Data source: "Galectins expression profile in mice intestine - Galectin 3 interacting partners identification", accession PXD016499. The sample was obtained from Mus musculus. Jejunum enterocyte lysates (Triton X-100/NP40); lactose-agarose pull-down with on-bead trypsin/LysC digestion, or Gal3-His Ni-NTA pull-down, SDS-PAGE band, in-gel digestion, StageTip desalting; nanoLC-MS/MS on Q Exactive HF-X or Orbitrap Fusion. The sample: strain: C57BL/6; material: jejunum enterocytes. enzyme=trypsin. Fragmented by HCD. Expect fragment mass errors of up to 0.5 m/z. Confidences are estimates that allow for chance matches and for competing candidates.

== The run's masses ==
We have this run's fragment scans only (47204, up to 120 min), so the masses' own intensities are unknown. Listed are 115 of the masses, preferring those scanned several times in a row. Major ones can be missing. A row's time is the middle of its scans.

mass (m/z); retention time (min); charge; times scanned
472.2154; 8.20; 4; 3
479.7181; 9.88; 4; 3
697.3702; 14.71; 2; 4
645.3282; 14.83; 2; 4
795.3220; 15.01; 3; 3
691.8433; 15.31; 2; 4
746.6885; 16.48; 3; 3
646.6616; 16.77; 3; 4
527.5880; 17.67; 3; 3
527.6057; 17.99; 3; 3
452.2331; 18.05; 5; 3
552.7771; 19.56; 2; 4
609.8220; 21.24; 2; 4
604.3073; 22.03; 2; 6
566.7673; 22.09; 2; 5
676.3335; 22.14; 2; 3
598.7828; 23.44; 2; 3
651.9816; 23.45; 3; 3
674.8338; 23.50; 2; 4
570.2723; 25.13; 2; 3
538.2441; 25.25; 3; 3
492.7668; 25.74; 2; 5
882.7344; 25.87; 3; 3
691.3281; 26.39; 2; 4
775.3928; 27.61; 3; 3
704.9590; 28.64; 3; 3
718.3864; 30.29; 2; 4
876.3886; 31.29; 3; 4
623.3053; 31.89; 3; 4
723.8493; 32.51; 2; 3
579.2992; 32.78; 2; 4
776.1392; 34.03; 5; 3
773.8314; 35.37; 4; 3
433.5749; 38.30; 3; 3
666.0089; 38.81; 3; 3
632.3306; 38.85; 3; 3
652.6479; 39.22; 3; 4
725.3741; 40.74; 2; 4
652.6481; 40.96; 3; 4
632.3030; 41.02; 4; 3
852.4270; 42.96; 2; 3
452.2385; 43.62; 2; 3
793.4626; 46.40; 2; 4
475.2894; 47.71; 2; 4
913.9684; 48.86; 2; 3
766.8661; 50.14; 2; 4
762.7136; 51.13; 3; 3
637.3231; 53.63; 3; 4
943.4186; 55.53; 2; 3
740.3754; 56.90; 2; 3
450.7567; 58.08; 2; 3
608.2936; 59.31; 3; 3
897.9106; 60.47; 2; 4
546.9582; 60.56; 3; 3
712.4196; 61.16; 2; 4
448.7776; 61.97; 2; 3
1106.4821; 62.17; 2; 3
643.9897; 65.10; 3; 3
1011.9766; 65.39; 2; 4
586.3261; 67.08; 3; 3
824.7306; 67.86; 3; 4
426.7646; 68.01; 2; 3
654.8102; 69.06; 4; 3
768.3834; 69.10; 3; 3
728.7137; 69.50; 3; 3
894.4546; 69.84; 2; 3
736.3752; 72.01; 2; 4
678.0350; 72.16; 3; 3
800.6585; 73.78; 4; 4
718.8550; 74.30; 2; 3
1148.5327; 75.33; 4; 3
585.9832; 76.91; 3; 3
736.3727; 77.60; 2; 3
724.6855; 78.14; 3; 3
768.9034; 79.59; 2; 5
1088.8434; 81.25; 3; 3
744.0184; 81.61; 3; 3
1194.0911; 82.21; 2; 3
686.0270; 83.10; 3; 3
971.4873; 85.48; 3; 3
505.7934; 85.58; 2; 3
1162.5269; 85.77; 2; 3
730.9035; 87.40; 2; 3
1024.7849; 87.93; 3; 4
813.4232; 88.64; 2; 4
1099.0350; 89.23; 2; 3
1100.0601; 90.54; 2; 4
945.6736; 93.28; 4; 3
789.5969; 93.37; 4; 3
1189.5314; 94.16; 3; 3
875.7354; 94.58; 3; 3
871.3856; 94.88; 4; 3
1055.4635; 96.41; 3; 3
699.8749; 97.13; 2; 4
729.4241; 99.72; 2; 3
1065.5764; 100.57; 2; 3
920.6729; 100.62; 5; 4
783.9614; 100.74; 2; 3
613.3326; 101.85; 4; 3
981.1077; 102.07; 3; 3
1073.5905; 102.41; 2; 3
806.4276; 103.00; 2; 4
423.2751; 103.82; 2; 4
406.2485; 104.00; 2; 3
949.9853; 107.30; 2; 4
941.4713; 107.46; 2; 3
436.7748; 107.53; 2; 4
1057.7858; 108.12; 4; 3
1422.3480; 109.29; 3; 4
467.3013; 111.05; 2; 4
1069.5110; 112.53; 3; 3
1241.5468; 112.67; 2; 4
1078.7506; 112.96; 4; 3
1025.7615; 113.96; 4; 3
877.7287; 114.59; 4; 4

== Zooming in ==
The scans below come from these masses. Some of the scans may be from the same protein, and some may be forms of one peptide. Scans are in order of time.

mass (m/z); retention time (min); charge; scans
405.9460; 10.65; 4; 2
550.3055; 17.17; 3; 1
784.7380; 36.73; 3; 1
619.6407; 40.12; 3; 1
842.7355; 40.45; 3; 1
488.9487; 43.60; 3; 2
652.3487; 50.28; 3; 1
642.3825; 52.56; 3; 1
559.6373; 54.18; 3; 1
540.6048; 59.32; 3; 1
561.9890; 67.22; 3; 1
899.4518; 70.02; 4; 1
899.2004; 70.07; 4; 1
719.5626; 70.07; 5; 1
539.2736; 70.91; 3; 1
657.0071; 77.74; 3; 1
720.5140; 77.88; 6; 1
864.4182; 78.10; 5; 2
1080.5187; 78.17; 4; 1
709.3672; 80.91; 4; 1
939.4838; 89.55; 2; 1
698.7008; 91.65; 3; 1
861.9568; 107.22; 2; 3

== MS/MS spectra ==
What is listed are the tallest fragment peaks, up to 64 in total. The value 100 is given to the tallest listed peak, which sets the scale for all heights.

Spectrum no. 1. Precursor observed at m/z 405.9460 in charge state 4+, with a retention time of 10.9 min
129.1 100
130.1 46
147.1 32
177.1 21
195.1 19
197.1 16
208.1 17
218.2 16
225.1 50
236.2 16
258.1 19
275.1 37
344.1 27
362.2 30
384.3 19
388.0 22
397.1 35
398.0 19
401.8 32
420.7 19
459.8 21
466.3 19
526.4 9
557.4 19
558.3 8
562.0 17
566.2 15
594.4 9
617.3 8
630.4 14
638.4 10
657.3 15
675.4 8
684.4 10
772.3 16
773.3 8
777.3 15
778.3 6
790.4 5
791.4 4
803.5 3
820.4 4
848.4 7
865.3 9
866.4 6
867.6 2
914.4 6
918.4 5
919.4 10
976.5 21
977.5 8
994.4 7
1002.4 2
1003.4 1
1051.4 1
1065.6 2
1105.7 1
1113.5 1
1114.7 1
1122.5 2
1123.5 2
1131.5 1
Call: SHHHGFDADRDAKK
Conf.: 99%
Source protein: Annexin A13 (Anxa13, Q99JG3)
Assignments: y1 = 147.1, y2 = 275.1, y5 = 617.3, y7 = 803.5, y8 = 918.4, y8^2 = 459.8, y9 = 1065.6, y10 = 1122.5, y10^2 = 562.0, y11^2 = 630.4, y11^3 = 420.7, y12^3 = 466.3, b2 = 225.1, b3 = 362.2, b11^2 = 638.4, y1-H2O = 129.1, y2-NH3 = 258.1, b3-H2O = 344.1, a2 = 197.1, a6 = 675.4, precursor-H2O^4 = 401.8

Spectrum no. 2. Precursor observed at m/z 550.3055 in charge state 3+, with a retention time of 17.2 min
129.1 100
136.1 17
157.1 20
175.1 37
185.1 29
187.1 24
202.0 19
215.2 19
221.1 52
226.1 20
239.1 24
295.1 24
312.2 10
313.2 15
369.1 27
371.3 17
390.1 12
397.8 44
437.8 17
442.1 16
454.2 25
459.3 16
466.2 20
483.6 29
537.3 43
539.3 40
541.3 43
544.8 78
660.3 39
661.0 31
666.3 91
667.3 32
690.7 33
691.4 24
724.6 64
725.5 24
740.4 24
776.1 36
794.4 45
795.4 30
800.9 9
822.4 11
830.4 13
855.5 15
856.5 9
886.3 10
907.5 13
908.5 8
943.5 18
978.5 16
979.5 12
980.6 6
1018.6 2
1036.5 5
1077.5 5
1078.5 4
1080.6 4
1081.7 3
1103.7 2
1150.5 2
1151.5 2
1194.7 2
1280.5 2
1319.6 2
Call: SNKEIVAIKEAYQR
Conf.: 99%
Source protein: Annexin A13 (Anxa13, Q99JG3)
Assignments: y1 = 175.1, y3 = 466.2, y4 = 537.3, y5 = 666.3, y6 = 794.4, y7 = 907.5, y7^2 = 454.2, y8 = 978.5, y9 = 1077.5, y9^2 = 539.3, y11 = 1319.6, y11^2 = 660.3, y12^2 = 724.6, b2 = 202.0, b4 = 459.3, b8 = 855.5, b2-NH3 = 185.1, b3-H2O = 312.2, b3-NH3 = 313.2, b4-NH3 = 442.1, y10^3 or y6^2 = 397.8, b9-H2O^2 or y12^3 = 483.6, Y immonium = 136.1, y5+i = 667.3, b8+i = 856.5, y7+i = 908.5, y8+i = 979.5, y9+i = 1078.5

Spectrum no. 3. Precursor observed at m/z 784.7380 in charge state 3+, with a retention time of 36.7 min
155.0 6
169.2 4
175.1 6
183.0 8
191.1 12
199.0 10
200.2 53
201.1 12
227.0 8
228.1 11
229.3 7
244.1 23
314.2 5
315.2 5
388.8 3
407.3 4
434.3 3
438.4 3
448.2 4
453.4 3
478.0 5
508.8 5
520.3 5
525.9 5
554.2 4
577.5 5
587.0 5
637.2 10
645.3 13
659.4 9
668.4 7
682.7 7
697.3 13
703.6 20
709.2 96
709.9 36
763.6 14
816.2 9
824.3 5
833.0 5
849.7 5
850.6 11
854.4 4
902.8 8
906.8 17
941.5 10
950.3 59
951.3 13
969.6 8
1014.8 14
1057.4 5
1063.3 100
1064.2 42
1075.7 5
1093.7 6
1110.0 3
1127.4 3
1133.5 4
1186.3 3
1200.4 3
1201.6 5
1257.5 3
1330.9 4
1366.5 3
Call: NLPESLNNGRPQPAEGVTYAPK
Conf.: 90%
Source protein: Methionyl-tRNA formyltransferase, mitochondrial (Mtfmt, Q9D799)
Assignments: y2 = 244.1, y12 = 1257.5, y17^2 = 906.8, y18^2 = 950.3, y19^2 = 1014.8, y20^2 = 1063.3, b2 = 228.1, y2-NH3 = 227.0, b6-NH3 = 637.2, a2 = 200.2, b13^2 or y20^3 = 709.2

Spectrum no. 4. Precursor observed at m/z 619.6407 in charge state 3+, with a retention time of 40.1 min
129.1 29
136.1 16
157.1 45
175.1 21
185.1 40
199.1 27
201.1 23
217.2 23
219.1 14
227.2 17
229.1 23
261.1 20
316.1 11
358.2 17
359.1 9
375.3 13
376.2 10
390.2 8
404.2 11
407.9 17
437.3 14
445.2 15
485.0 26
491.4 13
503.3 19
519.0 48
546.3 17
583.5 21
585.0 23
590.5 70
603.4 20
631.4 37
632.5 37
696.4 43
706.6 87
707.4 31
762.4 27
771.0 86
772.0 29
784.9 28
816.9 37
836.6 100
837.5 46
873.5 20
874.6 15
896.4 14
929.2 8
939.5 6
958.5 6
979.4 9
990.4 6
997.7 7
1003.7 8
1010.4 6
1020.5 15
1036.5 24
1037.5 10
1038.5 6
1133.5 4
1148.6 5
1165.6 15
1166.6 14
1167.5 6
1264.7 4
Call: SPMEFVEYNKQQLSR via the M+1 peak
Conf.: 99%
Source protein: 1-phosphatidylinositol 4,5-bisphosphate phosphodiesterase beta-3 (Plcb3, P51432)
Assignments: y1 = 175.1, y3 = 375.3, y4 = 503.3, y5 = 631.4, y7 = 873.5, y7^2 = 437.3, y8 = 1036.5, y8^2 = 519.0, y9 = 1165.6, y9^2 = 583.5, y10 = 1264.7, y10^2 = 632.5, y11^2 = 706.6, y12^2 = 771.0, y13^2 = 836.6, y14^3 = 590.5, b2 = 185.1, b3 = 316.1, b4 = 445.2, y3-NH3 = 358.2, y9-NH3 = 1148.6, a2 or y1-H2O = 157.1, Y immonium = 136.1, y8+i = 1037.5, y9+i = 1166.6

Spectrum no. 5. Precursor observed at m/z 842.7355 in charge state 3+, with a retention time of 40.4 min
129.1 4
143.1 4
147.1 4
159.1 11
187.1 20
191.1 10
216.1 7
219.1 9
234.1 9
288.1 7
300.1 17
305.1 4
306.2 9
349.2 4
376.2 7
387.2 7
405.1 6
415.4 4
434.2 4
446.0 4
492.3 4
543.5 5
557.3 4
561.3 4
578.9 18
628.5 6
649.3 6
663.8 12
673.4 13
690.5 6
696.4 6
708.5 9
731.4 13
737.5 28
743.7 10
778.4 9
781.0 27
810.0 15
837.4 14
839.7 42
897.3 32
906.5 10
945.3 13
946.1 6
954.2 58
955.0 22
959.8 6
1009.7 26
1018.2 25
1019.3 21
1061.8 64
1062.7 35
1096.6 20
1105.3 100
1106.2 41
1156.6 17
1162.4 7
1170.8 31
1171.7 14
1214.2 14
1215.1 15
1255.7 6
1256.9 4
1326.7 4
Call: VSMSSQNDGFFAVHLKEGSEAASK
Conf.: 99%
Source protein: Unconventional myosin-Ib (Myo1b, P46735)
Assignments: y1 = 147.1, y2 = 234.1, y3 = 305.1, y4 = 376.2, y7 = 649.3, y8 = 778.4, y9 = 906.5, y11 = 1156.6, y11^2 = 578.9, y12 = 1255.7, y12^2 = 628.5, y13 = 1326.7, y13^2 = 663.8, y14^2 = 737.5, y16^2 = 839.7, y17^2 = 897.3, y18^2 = 954.2, y19^2 = 1018.2, y20^2 = 1061.8, y21^2 = 1105.3, y22^2 = 1170.8, y22^3 = 781.0, y23^2 = 1214.2, y23^3 = 810.0, b2 = 187.1, b4 = 405.1, b5 = 492.3, y1-H2O = 129.1, y2-H2O = 216.1, y3-NH3 = 288.1, b3-H2O = 300.1, b4-H2O = 387.2, a2 = 159.1

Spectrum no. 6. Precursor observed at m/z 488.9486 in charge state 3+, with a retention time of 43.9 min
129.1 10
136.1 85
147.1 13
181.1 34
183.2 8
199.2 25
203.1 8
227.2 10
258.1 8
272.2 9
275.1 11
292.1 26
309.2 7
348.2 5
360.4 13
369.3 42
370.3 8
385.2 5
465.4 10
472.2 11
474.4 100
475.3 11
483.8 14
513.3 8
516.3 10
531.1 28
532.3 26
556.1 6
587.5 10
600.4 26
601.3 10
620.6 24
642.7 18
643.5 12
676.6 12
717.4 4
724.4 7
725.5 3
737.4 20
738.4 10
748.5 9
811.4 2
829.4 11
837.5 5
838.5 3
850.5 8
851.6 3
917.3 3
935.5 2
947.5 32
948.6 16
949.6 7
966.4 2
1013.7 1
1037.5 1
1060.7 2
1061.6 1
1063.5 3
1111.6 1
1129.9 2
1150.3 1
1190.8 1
Call: YQILPLHSQIPR
Conf.: 90%
Lower-ranked matches: KYLLVSM[+15.9949]PLWAK, probability 5%
The evidence is split between these peptides.
Source protein: ATP-dependent RNA helicase A (Dhx9, O70133)
Assignments, assuming the first: y2 = 272.2, y3 = 385.2, y4 = 513.3, y5 = 600.4, y6 = 737.4, y6^2 = 369.3, y7 = 850.5, y8 = 947.5, y8^2 = 474.4, y9 = 1060.7, y9^2 = 531.1, y10^2 = 587.5, b2 = 292.1, b3^2 = 203.1, y6-H2O^2 = 360.4, y8-H2O^2 = 465.4, b2-NH3 = 275.1, b8-NH3 = 935.5, b9-NH3 = 1063.5, Y immonium = 136.1, y5+i = 601.3, y6+i = 738.4, y7+i = 851.6, y8+i = 948.6, y9+i = 1061.6

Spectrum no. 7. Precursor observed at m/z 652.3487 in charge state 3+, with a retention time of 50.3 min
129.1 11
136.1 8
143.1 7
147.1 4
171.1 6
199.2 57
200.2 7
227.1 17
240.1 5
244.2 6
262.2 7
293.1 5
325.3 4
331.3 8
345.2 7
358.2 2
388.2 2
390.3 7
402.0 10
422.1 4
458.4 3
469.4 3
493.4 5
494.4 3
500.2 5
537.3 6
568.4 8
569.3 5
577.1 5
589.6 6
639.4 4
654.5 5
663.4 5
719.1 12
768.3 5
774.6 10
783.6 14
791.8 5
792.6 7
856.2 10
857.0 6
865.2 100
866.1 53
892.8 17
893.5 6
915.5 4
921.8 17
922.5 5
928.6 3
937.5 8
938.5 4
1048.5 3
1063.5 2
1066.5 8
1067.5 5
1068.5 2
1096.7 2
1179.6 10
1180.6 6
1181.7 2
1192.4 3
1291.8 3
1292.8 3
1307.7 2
Call: LIYEEKLEASELFKDK
Conf.: 99%
Source protein: Unconventional myosin-Ib (Myo1b, P46735)
Assignments: y1 = 147.1, y2 = 262.2, y4 = 537.3, y8 = 937.5, y8^2 = 469.4, y9 = 1066.5, y10 = 1179.6, y11 = 1307.7, y11^2 = 654.5, y12^2 = 719.1, y14^2 = 865.2, y15^2 = 921.8, b2 = 227.1, y1-H2O = 129.1, y2-H2O = 244.2, y9-H2O = 1048.5, y14-H2O^2 = 856.2, a2 = 199.2, b13-H2O^2 or y13-H2O^2 = 774.6, y13^2 or b13^2 = 783.6, Y immonium = 136.1, y8+i = 938.5, y9+i = 1067.5, y10+i = 1180.6

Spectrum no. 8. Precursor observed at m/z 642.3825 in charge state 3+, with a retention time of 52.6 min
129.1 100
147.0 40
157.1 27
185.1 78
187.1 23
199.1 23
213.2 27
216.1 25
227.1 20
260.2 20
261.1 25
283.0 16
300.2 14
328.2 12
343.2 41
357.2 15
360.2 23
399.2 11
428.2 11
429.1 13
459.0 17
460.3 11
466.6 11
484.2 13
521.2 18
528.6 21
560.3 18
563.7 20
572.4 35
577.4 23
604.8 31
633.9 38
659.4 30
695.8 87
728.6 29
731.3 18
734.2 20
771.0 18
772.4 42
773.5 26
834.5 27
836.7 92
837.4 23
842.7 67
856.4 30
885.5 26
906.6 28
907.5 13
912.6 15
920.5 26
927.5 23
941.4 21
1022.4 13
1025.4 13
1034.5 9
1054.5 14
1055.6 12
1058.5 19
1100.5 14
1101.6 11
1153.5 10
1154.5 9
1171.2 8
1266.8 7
Call: LKDAIEEKIIIAEVVNK
Conf.: 99%
Source protein: Unconventional myosin-Ib (Myo1b, P46735)
Assignments: y1 = 147.0, y2 = 261.1, y3 = 360.2, y6 = 659.4, y7 = 772.4, y8 = 885.5, y15^2 = 842.7, y16^2 = 906.6, y16^3 = 604.8, b3 = 357.2, b4 = 428.2, b8 = 927.5, b10^2 = 577.4, b11 = 1266.8, b11^2 = 633.9, b13^2 = 734.2, y1-H2O = 129.1, y3-NH3 = 343.2, y7+i = 773.5

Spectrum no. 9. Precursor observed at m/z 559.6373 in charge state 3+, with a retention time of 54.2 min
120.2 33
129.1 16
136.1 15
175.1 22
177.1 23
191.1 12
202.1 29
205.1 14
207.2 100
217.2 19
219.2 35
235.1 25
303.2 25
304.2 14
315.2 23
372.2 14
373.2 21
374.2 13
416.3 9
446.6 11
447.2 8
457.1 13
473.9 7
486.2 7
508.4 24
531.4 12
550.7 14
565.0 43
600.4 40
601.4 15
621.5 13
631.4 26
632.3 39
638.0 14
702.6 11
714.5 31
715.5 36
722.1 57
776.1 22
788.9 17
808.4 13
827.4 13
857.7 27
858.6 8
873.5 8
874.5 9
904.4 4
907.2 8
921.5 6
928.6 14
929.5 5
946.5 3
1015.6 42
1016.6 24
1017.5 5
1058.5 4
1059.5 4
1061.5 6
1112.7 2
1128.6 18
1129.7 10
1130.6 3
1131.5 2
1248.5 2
Call: SFSNIISTLNPEAKR
Conf.: 99%
Source protein: Glutaminyl-peptide cyclotransferase (Qpct, Q9CYK2)
Assignments: y1 = 175.1, y2 = 303.2, y3 = 374.2, y5 = 600.4, y6 = 714.5, y7 = 827.4, y8 = 928.6, y9 = 1015.6, y9^2 = 508.4, y10 = 1128.6, y10^2 = 565.0, y11^2 = 621.5, y13^2 = 722.1, b2 = 235.1, b2-H2O = 217.2, b9-NH3 = 946.5, b10-H2O = 1059.5, a2 = 207.2, F immonium = 120.2, y5+i = 601.4, y8+i = 929.5, y9+i = 1016.6, y10+i = 1129.7

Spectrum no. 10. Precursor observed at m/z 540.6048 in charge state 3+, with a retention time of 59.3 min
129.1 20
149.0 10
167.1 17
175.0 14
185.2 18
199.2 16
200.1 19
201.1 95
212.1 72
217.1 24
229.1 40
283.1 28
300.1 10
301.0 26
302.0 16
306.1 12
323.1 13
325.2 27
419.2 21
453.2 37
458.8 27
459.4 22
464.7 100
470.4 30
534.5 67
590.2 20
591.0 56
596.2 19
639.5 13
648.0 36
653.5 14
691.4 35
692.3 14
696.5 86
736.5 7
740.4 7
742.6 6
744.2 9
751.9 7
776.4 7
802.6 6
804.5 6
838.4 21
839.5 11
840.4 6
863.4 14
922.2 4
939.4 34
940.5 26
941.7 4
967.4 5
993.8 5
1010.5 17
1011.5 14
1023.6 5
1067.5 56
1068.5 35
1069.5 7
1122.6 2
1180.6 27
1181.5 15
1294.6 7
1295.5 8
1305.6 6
Call: VEPNLGATFTHFMR
Conf.: 99%
Source protein: ADAM DEC1 (Adamdec1, Q9R0X2)
Assignments: y1 = 175.0, y2 = 306.1, y3 = 453.2, y4 = 590.2, y5 = 691.4, y6 = 838.4, y7 = 939.4, y7^2 = 470.4, y8 = 1010.5, y9 = 1067.5, y9^2 = 534.5, y10 = 1180.6, y10^2 = 591.0, y11 = 1294.6, y11^2 = 648.0, y12^2 = 696.5, y12^3 = 464.7, b2 = 229.1, y13-H2O^2 = 751.9, a2 = 201.1, y5+i = 692.3, y6+i = 839.5, y7+i = 940.5, y8+i = 1011.5, y9+i = 1068.5, y10+i = 1181.5

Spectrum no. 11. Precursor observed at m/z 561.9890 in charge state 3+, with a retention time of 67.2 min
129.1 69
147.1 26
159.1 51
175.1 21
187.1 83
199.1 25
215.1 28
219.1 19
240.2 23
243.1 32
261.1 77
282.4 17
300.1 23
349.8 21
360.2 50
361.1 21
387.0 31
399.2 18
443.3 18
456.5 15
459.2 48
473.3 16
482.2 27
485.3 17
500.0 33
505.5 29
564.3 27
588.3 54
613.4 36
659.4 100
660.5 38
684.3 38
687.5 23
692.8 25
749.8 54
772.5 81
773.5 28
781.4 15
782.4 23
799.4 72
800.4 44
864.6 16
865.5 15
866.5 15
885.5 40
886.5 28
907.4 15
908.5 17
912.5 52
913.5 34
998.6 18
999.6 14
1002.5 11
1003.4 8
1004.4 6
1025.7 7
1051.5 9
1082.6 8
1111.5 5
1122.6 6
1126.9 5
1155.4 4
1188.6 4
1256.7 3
Against scan 8, the neutral mass is about 241.18 Da lighter. Shared peaks include that scan's y1, y2, y3, y6, y7 and y8. Moved by the same mass, divided by the ion's charge: that scan's b4 to 187.1 (b2 here), b11 to 1025.7 (b9 here), b13^2 to 613.4 (b11^2 here).
Call: DAIEEKIIIAEVVNK
Conf.: 99%
Source protein: Unconventional myosin-Ib (Myo1b, P46735)
Assignments: y1 = 147.1, y2 = 261.1, y3 = 360.2, y4 = 459.2, y5 = 588.3, y6 = 659.4, y7 = 772.5, y7^2 = 387.0, y8 = 885.5, y8^2 = 443.3, y9 = 998.6, y9^2 = 500.0, y10 = 1126.9, y10^2 = 564.3, y12^2 = 692.8, y13^2 = 749.8, b2 = 187.1, b3 = 300.1, b7 = 799.4, b8 = 912.5, b9 = 1025.7, b11^2 = 613.4, y1-H2O = 129.1, y2-H2O = 243.1, b7-H2O = 781.4, b7-NH3 = 782.4, a2 = 159.1, y6+i = 660.5, y7+i = 773.5, b7+i = 800.4, y8+i = 886.5, b8+i = 913.5

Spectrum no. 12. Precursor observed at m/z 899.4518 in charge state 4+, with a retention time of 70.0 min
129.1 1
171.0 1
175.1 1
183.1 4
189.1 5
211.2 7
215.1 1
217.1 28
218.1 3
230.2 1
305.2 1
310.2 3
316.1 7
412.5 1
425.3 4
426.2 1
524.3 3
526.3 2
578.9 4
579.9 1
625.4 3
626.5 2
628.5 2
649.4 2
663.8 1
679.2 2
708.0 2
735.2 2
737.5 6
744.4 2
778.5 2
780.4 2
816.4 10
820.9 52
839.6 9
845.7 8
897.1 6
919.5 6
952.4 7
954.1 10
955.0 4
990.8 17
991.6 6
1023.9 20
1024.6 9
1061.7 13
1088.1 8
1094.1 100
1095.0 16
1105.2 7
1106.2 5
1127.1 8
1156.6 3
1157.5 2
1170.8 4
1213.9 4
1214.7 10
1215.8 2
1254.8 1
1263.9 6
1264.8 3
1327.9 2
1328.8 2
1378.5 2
Call: SEVPLVDVTKVSMSSQNDGFFAVHLKEGSEAASK via the M+1 peak
Conf.: 98%
Source protein: Unconventional myosin-Ib (Myo1b, P46735)
Assignments: y7 = 649.4, y8 = 778.5, y11 = 1156.6, y11^2 = 578.9, y18^2 = 954.1, y20^2 = 1061.7, y21^2 = 1105.2, y22^2 = 1170.8, y23^2 = 1213.9, y24^2 = 1263.9, y27^3 = 952.4, y28^3 = 990.8, y29^3 = 1023.9, b2 = 217.1, b3 = 316.1, b5 = 526.3, b6 = 625.4, b15^2 = 780.4, b29-H2O^3 = 1024.6, a2 = 189.1, y16^2 or b8 = 839.6, b6+i = 626.5, y11+i = 1157.5

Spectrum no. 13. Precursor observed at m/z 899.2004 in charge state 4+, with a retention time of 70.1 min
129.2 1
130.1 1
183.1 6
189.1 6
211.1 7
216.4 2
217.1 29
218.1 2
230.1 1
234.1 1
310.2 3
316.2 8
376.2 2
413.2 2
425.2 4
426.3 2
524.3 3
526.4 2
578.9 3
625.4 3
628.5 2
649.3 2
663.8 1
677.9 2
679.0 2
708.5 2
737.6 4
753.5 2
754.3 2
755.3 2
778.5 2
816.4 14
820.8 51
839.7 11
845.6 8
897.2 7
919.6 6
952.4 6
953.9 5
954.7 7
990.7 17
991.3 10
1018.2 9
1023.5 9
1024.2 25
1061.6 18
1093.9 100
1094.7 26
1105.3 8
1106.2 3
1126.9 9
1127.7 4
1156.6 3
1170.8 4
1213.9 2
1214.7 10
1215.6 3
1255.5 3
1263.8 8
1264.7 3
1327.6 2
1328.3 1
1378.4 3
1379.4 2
Against scan 5, the neutral mass is about 1067.59 Da heavier. Recurring here: scan 5's y8, y11, y11^2, y18^2, y19^2, y21^2 and y22^2.
Call: SEVPLVDVTKVSMSSQNDGFFAVHLKEGSEAASK
Conf.: 99%
Source protein: Unconventional myosin-Ib (Myo1b, P46735)
Assignments: y8 = 778.5, y11 = 1156.6, y11^2 = 578.9, y18^2 = 953.9, y19^2 = 1018.2, y21^2 = 1105.3, y22^2 = 1170.8, y24^2 = 1263.8, y26^2 = 1378.4, y27^3 = 952.4, y28^3 = 990.7, y29^3 = 1023.5, y31^3 = 1093.9, y32^3 = 1126.9, b2 = 217.1, b3 = 316.2, b4 = 413.2, b6 = 625.4, a2 = 189.1, b8 or y16^2 = 839.7

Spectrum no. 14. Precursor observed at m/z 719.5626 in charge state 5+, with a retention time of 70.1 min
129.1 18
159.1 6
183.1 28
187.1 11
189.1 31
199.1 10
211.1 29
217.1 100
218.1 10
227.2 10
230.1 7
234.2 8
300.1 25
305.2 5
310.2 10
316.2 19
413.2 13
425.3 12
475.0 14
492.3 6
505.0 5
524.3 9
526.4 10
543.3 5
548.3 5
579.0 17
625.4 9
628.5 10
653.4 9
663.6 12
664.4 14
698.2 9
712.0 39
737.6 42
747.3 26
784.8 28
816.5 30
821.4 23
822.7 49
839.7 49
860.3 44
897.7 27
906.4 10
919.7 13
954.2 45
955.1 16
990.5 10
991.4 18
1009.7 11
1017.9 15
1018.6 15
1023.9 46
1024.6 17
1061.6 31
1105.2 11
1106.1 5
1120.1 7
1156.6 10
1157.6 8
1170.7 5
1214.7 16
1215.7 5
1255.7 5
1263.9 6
Same neutral mass as scan 13, at another charge and at about the same time. Shared peaks include that scan's b4, b6, y11, y11^2, y18^2, y21^2, y24^2 and y29^3.
Call: SEVPLVDVTKVSMSSQNDGFFAVHLKEGSEAASK
Conf.: 99%
Source protein: Unconventional myosin-Ib (Myo1b, P46735)
Assignments: y2 = 234.2, y3 = 305.2, y9 = 906.4, y11 = 1156.6, y11^2 = 579.0, y12 = 1255.7, y18^2 = 954.2, y21^2 = 1105.2, y24^2 = 1263.9, y29^3 = 1023.9, b2 = 217.1, b3 = 316.2, b4 = 413.2, b5 = 526.4, b6 = 625.4, y1-H2O = 129.1, b2-H2O = 199.1, a2 = 189.1, y16^2 or b8 = 839.7, y11+i = 1157.6

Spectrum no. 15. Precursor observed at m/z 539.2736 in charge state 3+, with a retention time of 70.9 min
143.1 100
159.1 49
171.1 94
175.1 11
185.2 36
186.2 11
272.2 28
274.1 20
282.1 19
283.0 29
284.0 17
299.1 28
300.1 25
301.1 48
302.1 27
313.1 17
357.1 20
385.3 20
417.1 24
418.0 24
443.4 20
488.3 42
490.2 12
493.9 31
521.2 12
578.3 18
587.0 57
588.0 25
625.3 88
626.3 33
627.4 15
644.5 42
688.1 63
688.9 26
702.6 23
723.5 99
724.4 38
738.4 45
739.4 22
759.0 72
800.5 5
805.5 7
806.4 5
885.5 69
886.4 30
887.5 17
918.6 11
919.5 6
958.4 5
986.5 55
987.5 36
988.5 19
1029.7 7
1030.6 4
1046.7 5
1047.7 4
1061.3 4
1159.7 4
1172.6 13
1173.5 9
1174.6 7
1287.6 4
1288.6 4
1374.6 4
Call: VAASDWTFLHCLPR
Conf.: 90%
Source protein: Ornithine transcarbamylase, mitochondrial (Otc, P11725)
Assignments: y1 = 175.1, y2 = 272.2, y3 = 385.3, y4 = 488.3, y5 = 625.3, y5^2 = 313.1, y6 = 738.4, y7 = 885.5, y7^2 = 443.4, y8 = 986.5, y8^2 = 493.9, y9 = 1172.6, y9^2 = 587.0, y10 = 1287.6, y10^2 = 644.5, y11 = 1374.6, y11^2 = 688.1, y12^2 = 723.5, y13^2 = 759.0, b2 = 171.1, b7-H2O^2 = 357.1, a2 = 143.1, y9-NH3^2 or y9-H2O^2 = 578.3, W immonium = 159.1, y5+i = 626.3, y6+i = 739.4, y7+i = 886.4, y8+i = 987.5, y9+i = 1173.5, y10+i = 1288.6

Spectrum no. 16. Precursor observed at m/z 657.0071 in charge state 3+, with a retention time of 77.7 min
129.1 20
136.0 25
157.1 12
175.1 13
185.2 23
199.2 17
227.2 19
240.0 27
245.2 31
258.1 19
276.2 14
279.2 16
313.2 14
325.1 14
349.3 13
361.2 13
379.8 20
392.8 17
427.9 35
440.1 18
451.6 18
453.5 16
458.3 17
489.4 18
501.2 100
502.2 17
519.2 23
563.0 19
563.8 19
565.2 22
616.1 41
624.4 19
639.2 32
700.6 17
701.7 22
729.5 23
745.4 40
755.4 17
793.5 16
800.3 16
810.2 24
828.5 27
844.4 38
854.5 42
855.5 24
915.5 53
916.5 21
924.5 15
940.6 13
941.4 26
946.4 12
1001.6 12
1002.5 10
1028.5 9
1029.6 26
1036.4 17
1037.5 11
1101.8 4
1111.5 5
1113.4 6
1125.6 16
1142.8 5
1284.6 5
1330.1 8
Call: EQIPAGTMLLAVEDPQTR
Conf.: 99%
Source protein: L-fucose kinase (Fcsk, Q7TMC8)
Assignments: y1 = 175.1, y2 = 276.2, y4 = 501.2, y6 = 745.4, y7 = 844.4, y8 = 915.5, y8^2 = 458.3, y9 = 1028.5, b2 = 258.1, b7^2 = 349.3, b8 = 828.5, b9 = 941.4, b11 = 1125.6, y1-H2O = 157.1, b2-H2O = 240.0, y15^2 or a8 = 800.3, y4+i = 502.2, y8+i = 916.5

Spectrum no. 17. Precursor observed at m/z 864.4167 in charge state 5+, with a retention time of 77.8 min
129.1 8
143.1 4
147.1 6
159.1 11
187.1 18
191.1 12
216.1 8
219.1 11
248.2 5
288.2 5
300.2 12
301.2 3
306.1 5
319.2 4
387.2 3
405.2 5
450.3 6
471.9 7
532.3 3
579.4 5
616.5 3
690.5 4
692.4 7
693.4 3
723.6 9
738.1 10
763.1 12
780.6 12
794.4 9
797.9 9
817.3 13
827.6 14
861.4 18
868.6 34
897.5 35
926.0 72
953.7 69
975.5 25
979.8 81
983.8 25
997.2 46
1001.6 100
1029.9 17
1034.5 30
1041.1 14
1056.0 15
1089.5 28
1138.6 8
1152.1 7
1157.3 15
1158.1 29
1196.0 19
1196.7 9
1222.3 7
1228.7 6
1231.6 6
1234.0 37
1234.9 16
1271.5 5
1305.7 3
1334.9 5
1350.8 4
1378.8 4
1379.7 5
Compared with scan 5, this peptide measures about 1791.86 Da heavier. The peaks in common include that scan's b2, b4 and y1.
Call: VSMSSQNDGFFAVHLKEGSEAASKGDFLFSSDHLIEMATK
Conf.: 99%
Source protein: Unconventional myosin-Ib (Myo1b, P46735)
Assignments: y1 = 147.1, y2 = 248.2, y3 = 319.2, y4 = 450.3, y5 = 579.4, y6 = 692.4, y8^2 = 471.9, y11 = 1231.6, y11^2 = 616.5, y12 = 1378.8, y20^3 = 723.6, y27^3 = 983.8, y30^3 = 1089.5, y32^3 = 1157.3, y33^3 = 1196.0, y34^3 = 1234.0, b2 = 187.1, b4 = 405.2, b12 = 1271.5, b23^3 = 794.4, b29^3 = 1029.9, y1-H2O = 129.1, b3-H2O = 300.2, b4-H2O = 387.2, a2 = 159.1, y6+i = 693.4

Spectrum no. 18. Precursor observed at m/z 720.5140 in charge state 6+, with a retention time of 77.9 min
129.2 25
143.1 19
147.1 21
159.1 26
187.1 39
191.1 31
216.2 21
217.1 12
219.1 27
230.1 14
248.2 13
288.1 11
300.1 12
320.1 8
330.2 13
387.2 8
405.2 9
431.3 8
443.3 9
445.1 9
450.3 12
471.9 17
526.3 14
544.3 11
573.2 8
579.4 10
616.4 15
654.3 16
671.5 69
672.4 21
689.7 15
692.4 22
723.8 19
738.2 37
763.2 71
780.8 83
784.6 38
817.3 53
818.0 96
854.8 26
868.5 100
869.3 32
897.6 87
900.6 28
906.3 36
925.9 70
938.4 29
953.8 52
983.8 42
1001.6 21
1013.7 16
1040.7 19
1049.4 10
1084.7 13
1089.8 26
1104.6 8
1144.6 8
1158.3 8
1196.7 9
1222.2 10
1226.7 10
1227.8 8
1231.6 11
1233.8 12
The same neutral mass as scan 17, in a different charge state and at about the same time. The peaks in common include that scan's y4, y5, y6, y8^2, y11, y11^2, y27^3 and y34^3.
Call: VSMSSQNDGFFAVHLKEGSEAASKGDFLFSSDHLIEMATK
Conf.: 90%
Source protein: Unconventional myosin-Ib (Myo1b, P46735)
Assignments: y1 = 147.1, y2 = 248.2, y4 = 450.3, y5 = 579.4, y6 = 692.4, y8^2 = 471.9, y10 = 1144.6, y11 = 1231.6, y11^2 = 616.4, y18^2 = 1013.7, y20^2 = 1084.7, y27^3 = 983.8, y34^3 = 1233.8, b2 = 187.1, b4 = 405.2, b9 = 906.3, y1-H2O = 129.2, y2-H2O = 230.1, b3-H2O = 300.1, b4-H2O = 387.2, a2 = 159.1

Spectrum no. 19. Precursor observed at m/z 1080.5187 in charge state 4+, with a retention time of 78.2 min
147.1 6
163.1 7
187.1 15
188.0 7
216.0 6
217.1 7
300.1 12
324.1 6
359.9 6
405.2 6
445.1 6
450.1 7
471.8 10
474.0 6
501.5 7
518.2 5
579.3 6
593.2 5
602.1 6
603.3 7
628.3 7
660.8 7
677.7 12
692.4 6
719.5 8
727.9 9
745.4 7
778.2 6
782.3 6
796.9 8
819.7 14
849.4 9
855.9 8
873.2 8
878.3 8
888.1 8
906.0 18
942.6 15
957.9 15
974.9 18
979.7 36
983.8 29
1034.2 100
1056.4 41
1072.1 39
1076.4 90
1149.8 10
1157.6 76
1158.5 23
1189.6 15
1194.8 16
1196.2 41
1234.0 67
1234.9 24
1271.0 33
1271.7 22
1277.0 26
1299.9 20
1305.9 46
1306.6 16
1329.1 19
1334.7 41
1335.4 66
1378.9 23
Call: VSMSSQNDGFFAVHLKEGSEAASKGDFLFSSDHLIEMATK via the M+1 peak
Conf.: 85%
Source protein: Unconventional myosin-Ib (Myo1b, P46735)
Assignments: y1 = 147.1, y5 = 579.3, y6 = 692.4, y8 = 942.6, y8^2 = 471.8, y12 = 1378.9, y16^2 = 906.0, y27^3 = 983.8, y32^3 = 1157.6, y34^3 = 1234.0, y37^3 = 1334.7, b2 = 187.1, b4 = 405.2, b8 = 849.4, b12 = 1271.7, b3-H2O = 300.1, b6-NH3 = 603.3

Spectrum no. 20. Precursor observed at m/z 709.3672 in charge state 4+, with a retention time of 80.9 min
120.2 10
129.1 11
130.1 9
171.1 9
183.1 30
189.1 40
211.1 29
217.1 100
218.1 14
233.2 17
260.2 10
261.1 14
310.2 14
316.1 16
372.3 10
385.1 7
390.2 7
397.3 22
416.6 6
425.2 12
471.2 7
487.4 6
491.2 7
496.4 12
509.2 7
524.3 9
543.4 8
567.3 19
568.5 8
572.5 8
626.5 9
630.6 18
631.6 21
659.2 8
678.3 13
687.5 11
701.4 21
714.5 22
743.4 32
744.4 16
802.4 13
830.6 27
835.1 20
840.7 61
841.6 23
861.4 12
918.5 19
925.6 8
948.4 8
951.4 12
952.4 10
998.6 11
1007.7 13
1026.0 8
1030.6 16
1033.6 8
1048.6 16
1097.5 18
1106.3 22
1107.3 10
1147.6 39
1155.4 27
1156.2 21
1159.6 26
Against scan 13, this peptide measures about 759.33 Da lighter. Shared peaks include scan 13's b2 and b3. Shifted by that mass, divided by the ion's charge: scan 13's y11 to 397.3 (y3 here), y26^2 to 998.6 (y18^2 here), y31^3 to 840.7 (y23^3 here).
Call: SEVPLVDVTKVSMSSQNDGFFAVHLK
Conf.: 99%
Source protein: Unconventional myosin-Ib (Myo1b, P46735)
Assignments: y2 = 260.2, y3 = 397.3, y4 = 496.4, y5 = 567.3, y6 = 714.5, y7 = 861.4, y8 = 918.5, y9 = 1033.6, y10 = 1147.6, y18^2 = 998.6, y21^2 = 1155.4, y23^3 = 840.7, b2 = 217.1, b3 = 316.1, y1-H2O = 129.1, b5-NH3 = 509.2, a2 = 189.1, a4 = 385.1, F immonium = 120.2, y5+i = 568.5

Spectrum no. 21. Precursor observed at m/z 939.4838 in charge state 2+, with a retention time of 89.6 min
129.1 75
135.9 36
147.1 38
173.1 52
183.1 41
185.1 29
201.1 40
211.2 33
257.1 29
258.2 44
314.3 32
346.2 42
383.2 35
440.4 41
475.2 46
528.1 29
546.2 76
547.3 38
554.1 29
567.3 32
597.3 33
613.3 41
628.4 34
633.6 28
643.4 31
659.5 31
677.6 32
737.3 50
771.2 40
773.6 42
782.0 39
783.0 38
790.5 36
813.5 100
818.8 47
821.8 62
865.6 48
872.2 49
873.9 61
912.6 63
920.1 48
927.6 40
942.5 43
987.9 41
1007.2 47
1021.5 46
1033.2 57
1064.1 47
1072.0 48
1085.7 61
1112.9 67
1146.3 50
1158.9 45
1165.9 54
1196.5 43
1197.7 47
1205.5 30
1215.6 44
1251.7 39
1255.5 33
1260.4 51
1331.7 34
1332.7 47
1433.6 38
Call: FSPLTANLM[+15.9949]NLLAENGR via the M+1 peak
Conf.: 90%
Source protein: ATP synthase peripheral stalk subunit OSCP, mitochondrial (Atp5po, Q9DB20)
Assignments: y3 = 346.2, y4 = 475.2, y9 = 1033.2, y10 = 1146.3, y11 = 1260.4, y14^2 = 773.6, y15^2 = 821.8, y16^2 = 865.6, b5-H2O or y5-H2O = 528.1, y5 or b5 = 546.2, y12 or b12 = 1331.7

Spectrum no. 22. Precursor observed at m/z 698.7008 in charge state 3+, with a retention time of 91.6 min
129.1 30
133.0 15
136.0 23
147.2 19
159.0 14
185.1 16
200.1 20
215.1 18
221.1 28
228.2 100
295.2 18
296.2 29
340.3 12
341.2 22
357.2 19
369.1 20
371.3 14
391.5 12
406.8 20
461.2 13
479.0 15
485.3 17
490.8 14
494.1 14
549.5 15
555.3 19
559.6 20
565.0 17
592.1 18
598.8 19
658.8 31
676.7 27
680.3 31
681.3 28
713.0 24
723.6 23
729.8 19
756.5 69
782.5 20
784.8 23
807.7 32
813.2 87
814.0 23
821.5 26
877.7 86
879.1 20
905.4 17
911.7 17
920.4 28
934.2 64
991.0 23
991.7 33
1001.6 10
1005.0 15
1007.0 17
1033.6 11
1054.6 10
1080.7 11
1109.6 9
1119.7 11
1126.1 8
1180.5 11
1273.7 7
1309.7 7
Call: LNIEISDEFLVQFRQDK
Conf.: 99%
Source protein: Unconventional myosin-Ib (Myo1b, P46735)
Assignments: y1 = 147.2, y6 = 821.5, y7 = 920.4, y8 = 1033.6, y9 = 1180.5, y10 = 1309.7, y11^2 = 713.0, y12^2 = 756.5, y13^2 = 813.2, y14^2 = 877.7, y15^2 = 934.2, y16^2 = 991.0, b2 = 228.2, b3 = 341.2, b11 = 1273.7, y1-H2O = 129.1, a2 = 200.1

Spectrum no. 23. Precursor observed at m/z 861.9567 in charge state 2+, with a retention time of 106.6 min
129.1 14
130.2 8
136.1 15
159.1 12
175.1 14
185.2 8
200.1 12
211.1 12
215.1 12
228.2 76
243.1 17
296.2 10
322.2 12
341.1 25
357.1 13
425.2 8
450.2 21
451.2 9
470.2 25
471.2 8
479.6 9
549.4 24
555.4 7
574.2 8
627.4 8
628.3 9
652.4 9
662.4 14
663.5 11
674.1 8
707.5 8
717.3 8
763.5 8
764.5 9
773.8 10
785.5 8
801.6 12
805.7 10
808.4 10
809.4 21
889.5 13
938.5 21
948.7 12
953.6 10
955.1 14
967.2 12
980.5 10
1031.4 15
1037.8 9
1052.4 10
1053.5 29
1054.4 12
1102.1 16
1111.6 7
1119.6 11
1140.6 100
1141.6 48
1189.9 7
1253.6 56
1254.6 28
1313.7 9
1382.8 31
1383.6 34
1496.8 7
Relative to scan 22, this peptide measures about 371.18 Da lighter. Recurring here: that scan's b2 and b3. Moved by the same mass: scan 22's y6 to 450.2 (y3 here), y7 to 549.4 (y4 here), y8 to 662.4 (y5 here), y9 to 809.4 (y6 here), y10 to 938.5 (y7 here).
Call: LNIEISDEFLVQFR
Conf.: 99%
Source protein: Unconventional myosin-Ib (Myo1b, P46735)
Assignments: y1 = 175.1, y2 = 322.2, y3 = 450.2, y4 = 549.4, y5 = 662.4, y6 = 809.4, y7 = 938.5, y8 = 1053.5, y9 = 1140.6, y10 = 1253.6, y10^2 = 627.4, y11 = 1382.8, y13^2 = 805.7, b2 = 228.2, b3 = 341.1, b4 = 470.2, b7 = 785.5, b2-NH3 = 211.1, b6-H2O = 652.4, b12-H2O = 1383.6, a2 = 200.1, a5 = 555.4, b4+i = 471.2, y8+i = 1054.4, y9+i = 1141.6, y10+i = 1254.6

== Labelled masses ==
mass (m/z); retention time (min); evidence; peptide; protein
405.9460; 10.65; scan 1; SHHHGFDADRDAKK; Anxa13
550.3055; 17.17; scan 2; SNKEIVAIKEAYQR; Anxa13
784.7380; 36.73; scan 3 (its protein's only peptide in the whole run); NLPESLNNGRPQPAEGVTYAPK; Mtfmt (rests on one peptide)
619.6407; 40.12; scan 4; SPMEFVEYNKQQLSR via the M+1 peak; Plcb3
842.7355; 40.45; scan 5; VSMSSQNDGFFAVHLKEGSEAASK; Myo1b
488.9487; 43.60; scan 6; YQILPLHSQIPR; Dhx9
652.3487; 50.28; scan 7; LIYEEKLEASELFKDK; Myo1b
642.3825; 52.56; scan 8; LKDAIEEKIIIAEVVNK; Myo1b
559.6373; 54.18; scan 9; SFSNIISTLNPEAKR; Qpct
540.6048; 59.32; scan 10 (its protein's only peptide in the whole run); VEPNLGATFTHFMR; Adamdec1 (rests on one peptide)
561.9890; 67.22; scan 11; DAIEEKIIIAEVVNK; Myo1b
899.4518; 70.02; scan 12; SEVPLVDVTKVSMSSQNDGFFAVHLKEGSEAASK via the M+1 peak; Myo1b
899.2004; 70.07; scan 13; SEVPLVDVTKVSMSSQNDGFFAVHLKEGSEAASK; Myo1b
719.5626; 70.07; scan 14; SEVPLVDVTKVSMSSQNDGFFAVHLKEGSEAASK; Myo1b
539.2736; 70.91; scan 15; VAASDWTFLHCLPR; Otc
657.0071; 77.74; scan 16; EQIPAGTMLLAVEDPQTR; Fcsk
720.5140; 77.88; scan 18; VSMSSQNDGFFAVHLKEGSEAASKGDFLFSSDHLIEMATK; Myo1b
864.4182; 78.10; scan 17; VSMSSQNDGFFAVHLKEGSEAASKGDFLFSSDHLIEMATK; Myo1b
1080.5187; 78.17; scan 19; VSMSSQNDGFFAVHLKEGSEAASKGDFLFSSDHLIEMATK via the M+1 peak; Myo1b
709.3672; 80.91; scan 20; SEVPLVDVTKVSMSSQNDGFFAVHLK; Myo1b
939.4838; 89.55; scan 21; FSPLTANLM[+15.9949]NLLAENGR via the M+1 peak; Atp5po
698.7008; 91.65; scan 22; LNIEISDEFLVQFRQDK; Myo1b
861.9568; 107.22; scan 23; LNIEISDEFLVQFR; Myo1b

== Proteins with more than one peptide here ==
- Scans 1 and 2: 2 peptides of Annexin A13 (Anxa13, Q99JG3). These scans cover residues 10-23 and 118-131 of its 317 residues.
- Scans 5, 7, 8, 11, 12, 13, 14, 17, 18, 19, 20, 22 and 23: 9 peptides of Unconventional myosin-Ib (Myo1b, P46735). These scans cover residues 907-922, 950-966, 998-1047 and 1060-1076 of its 1107 residues.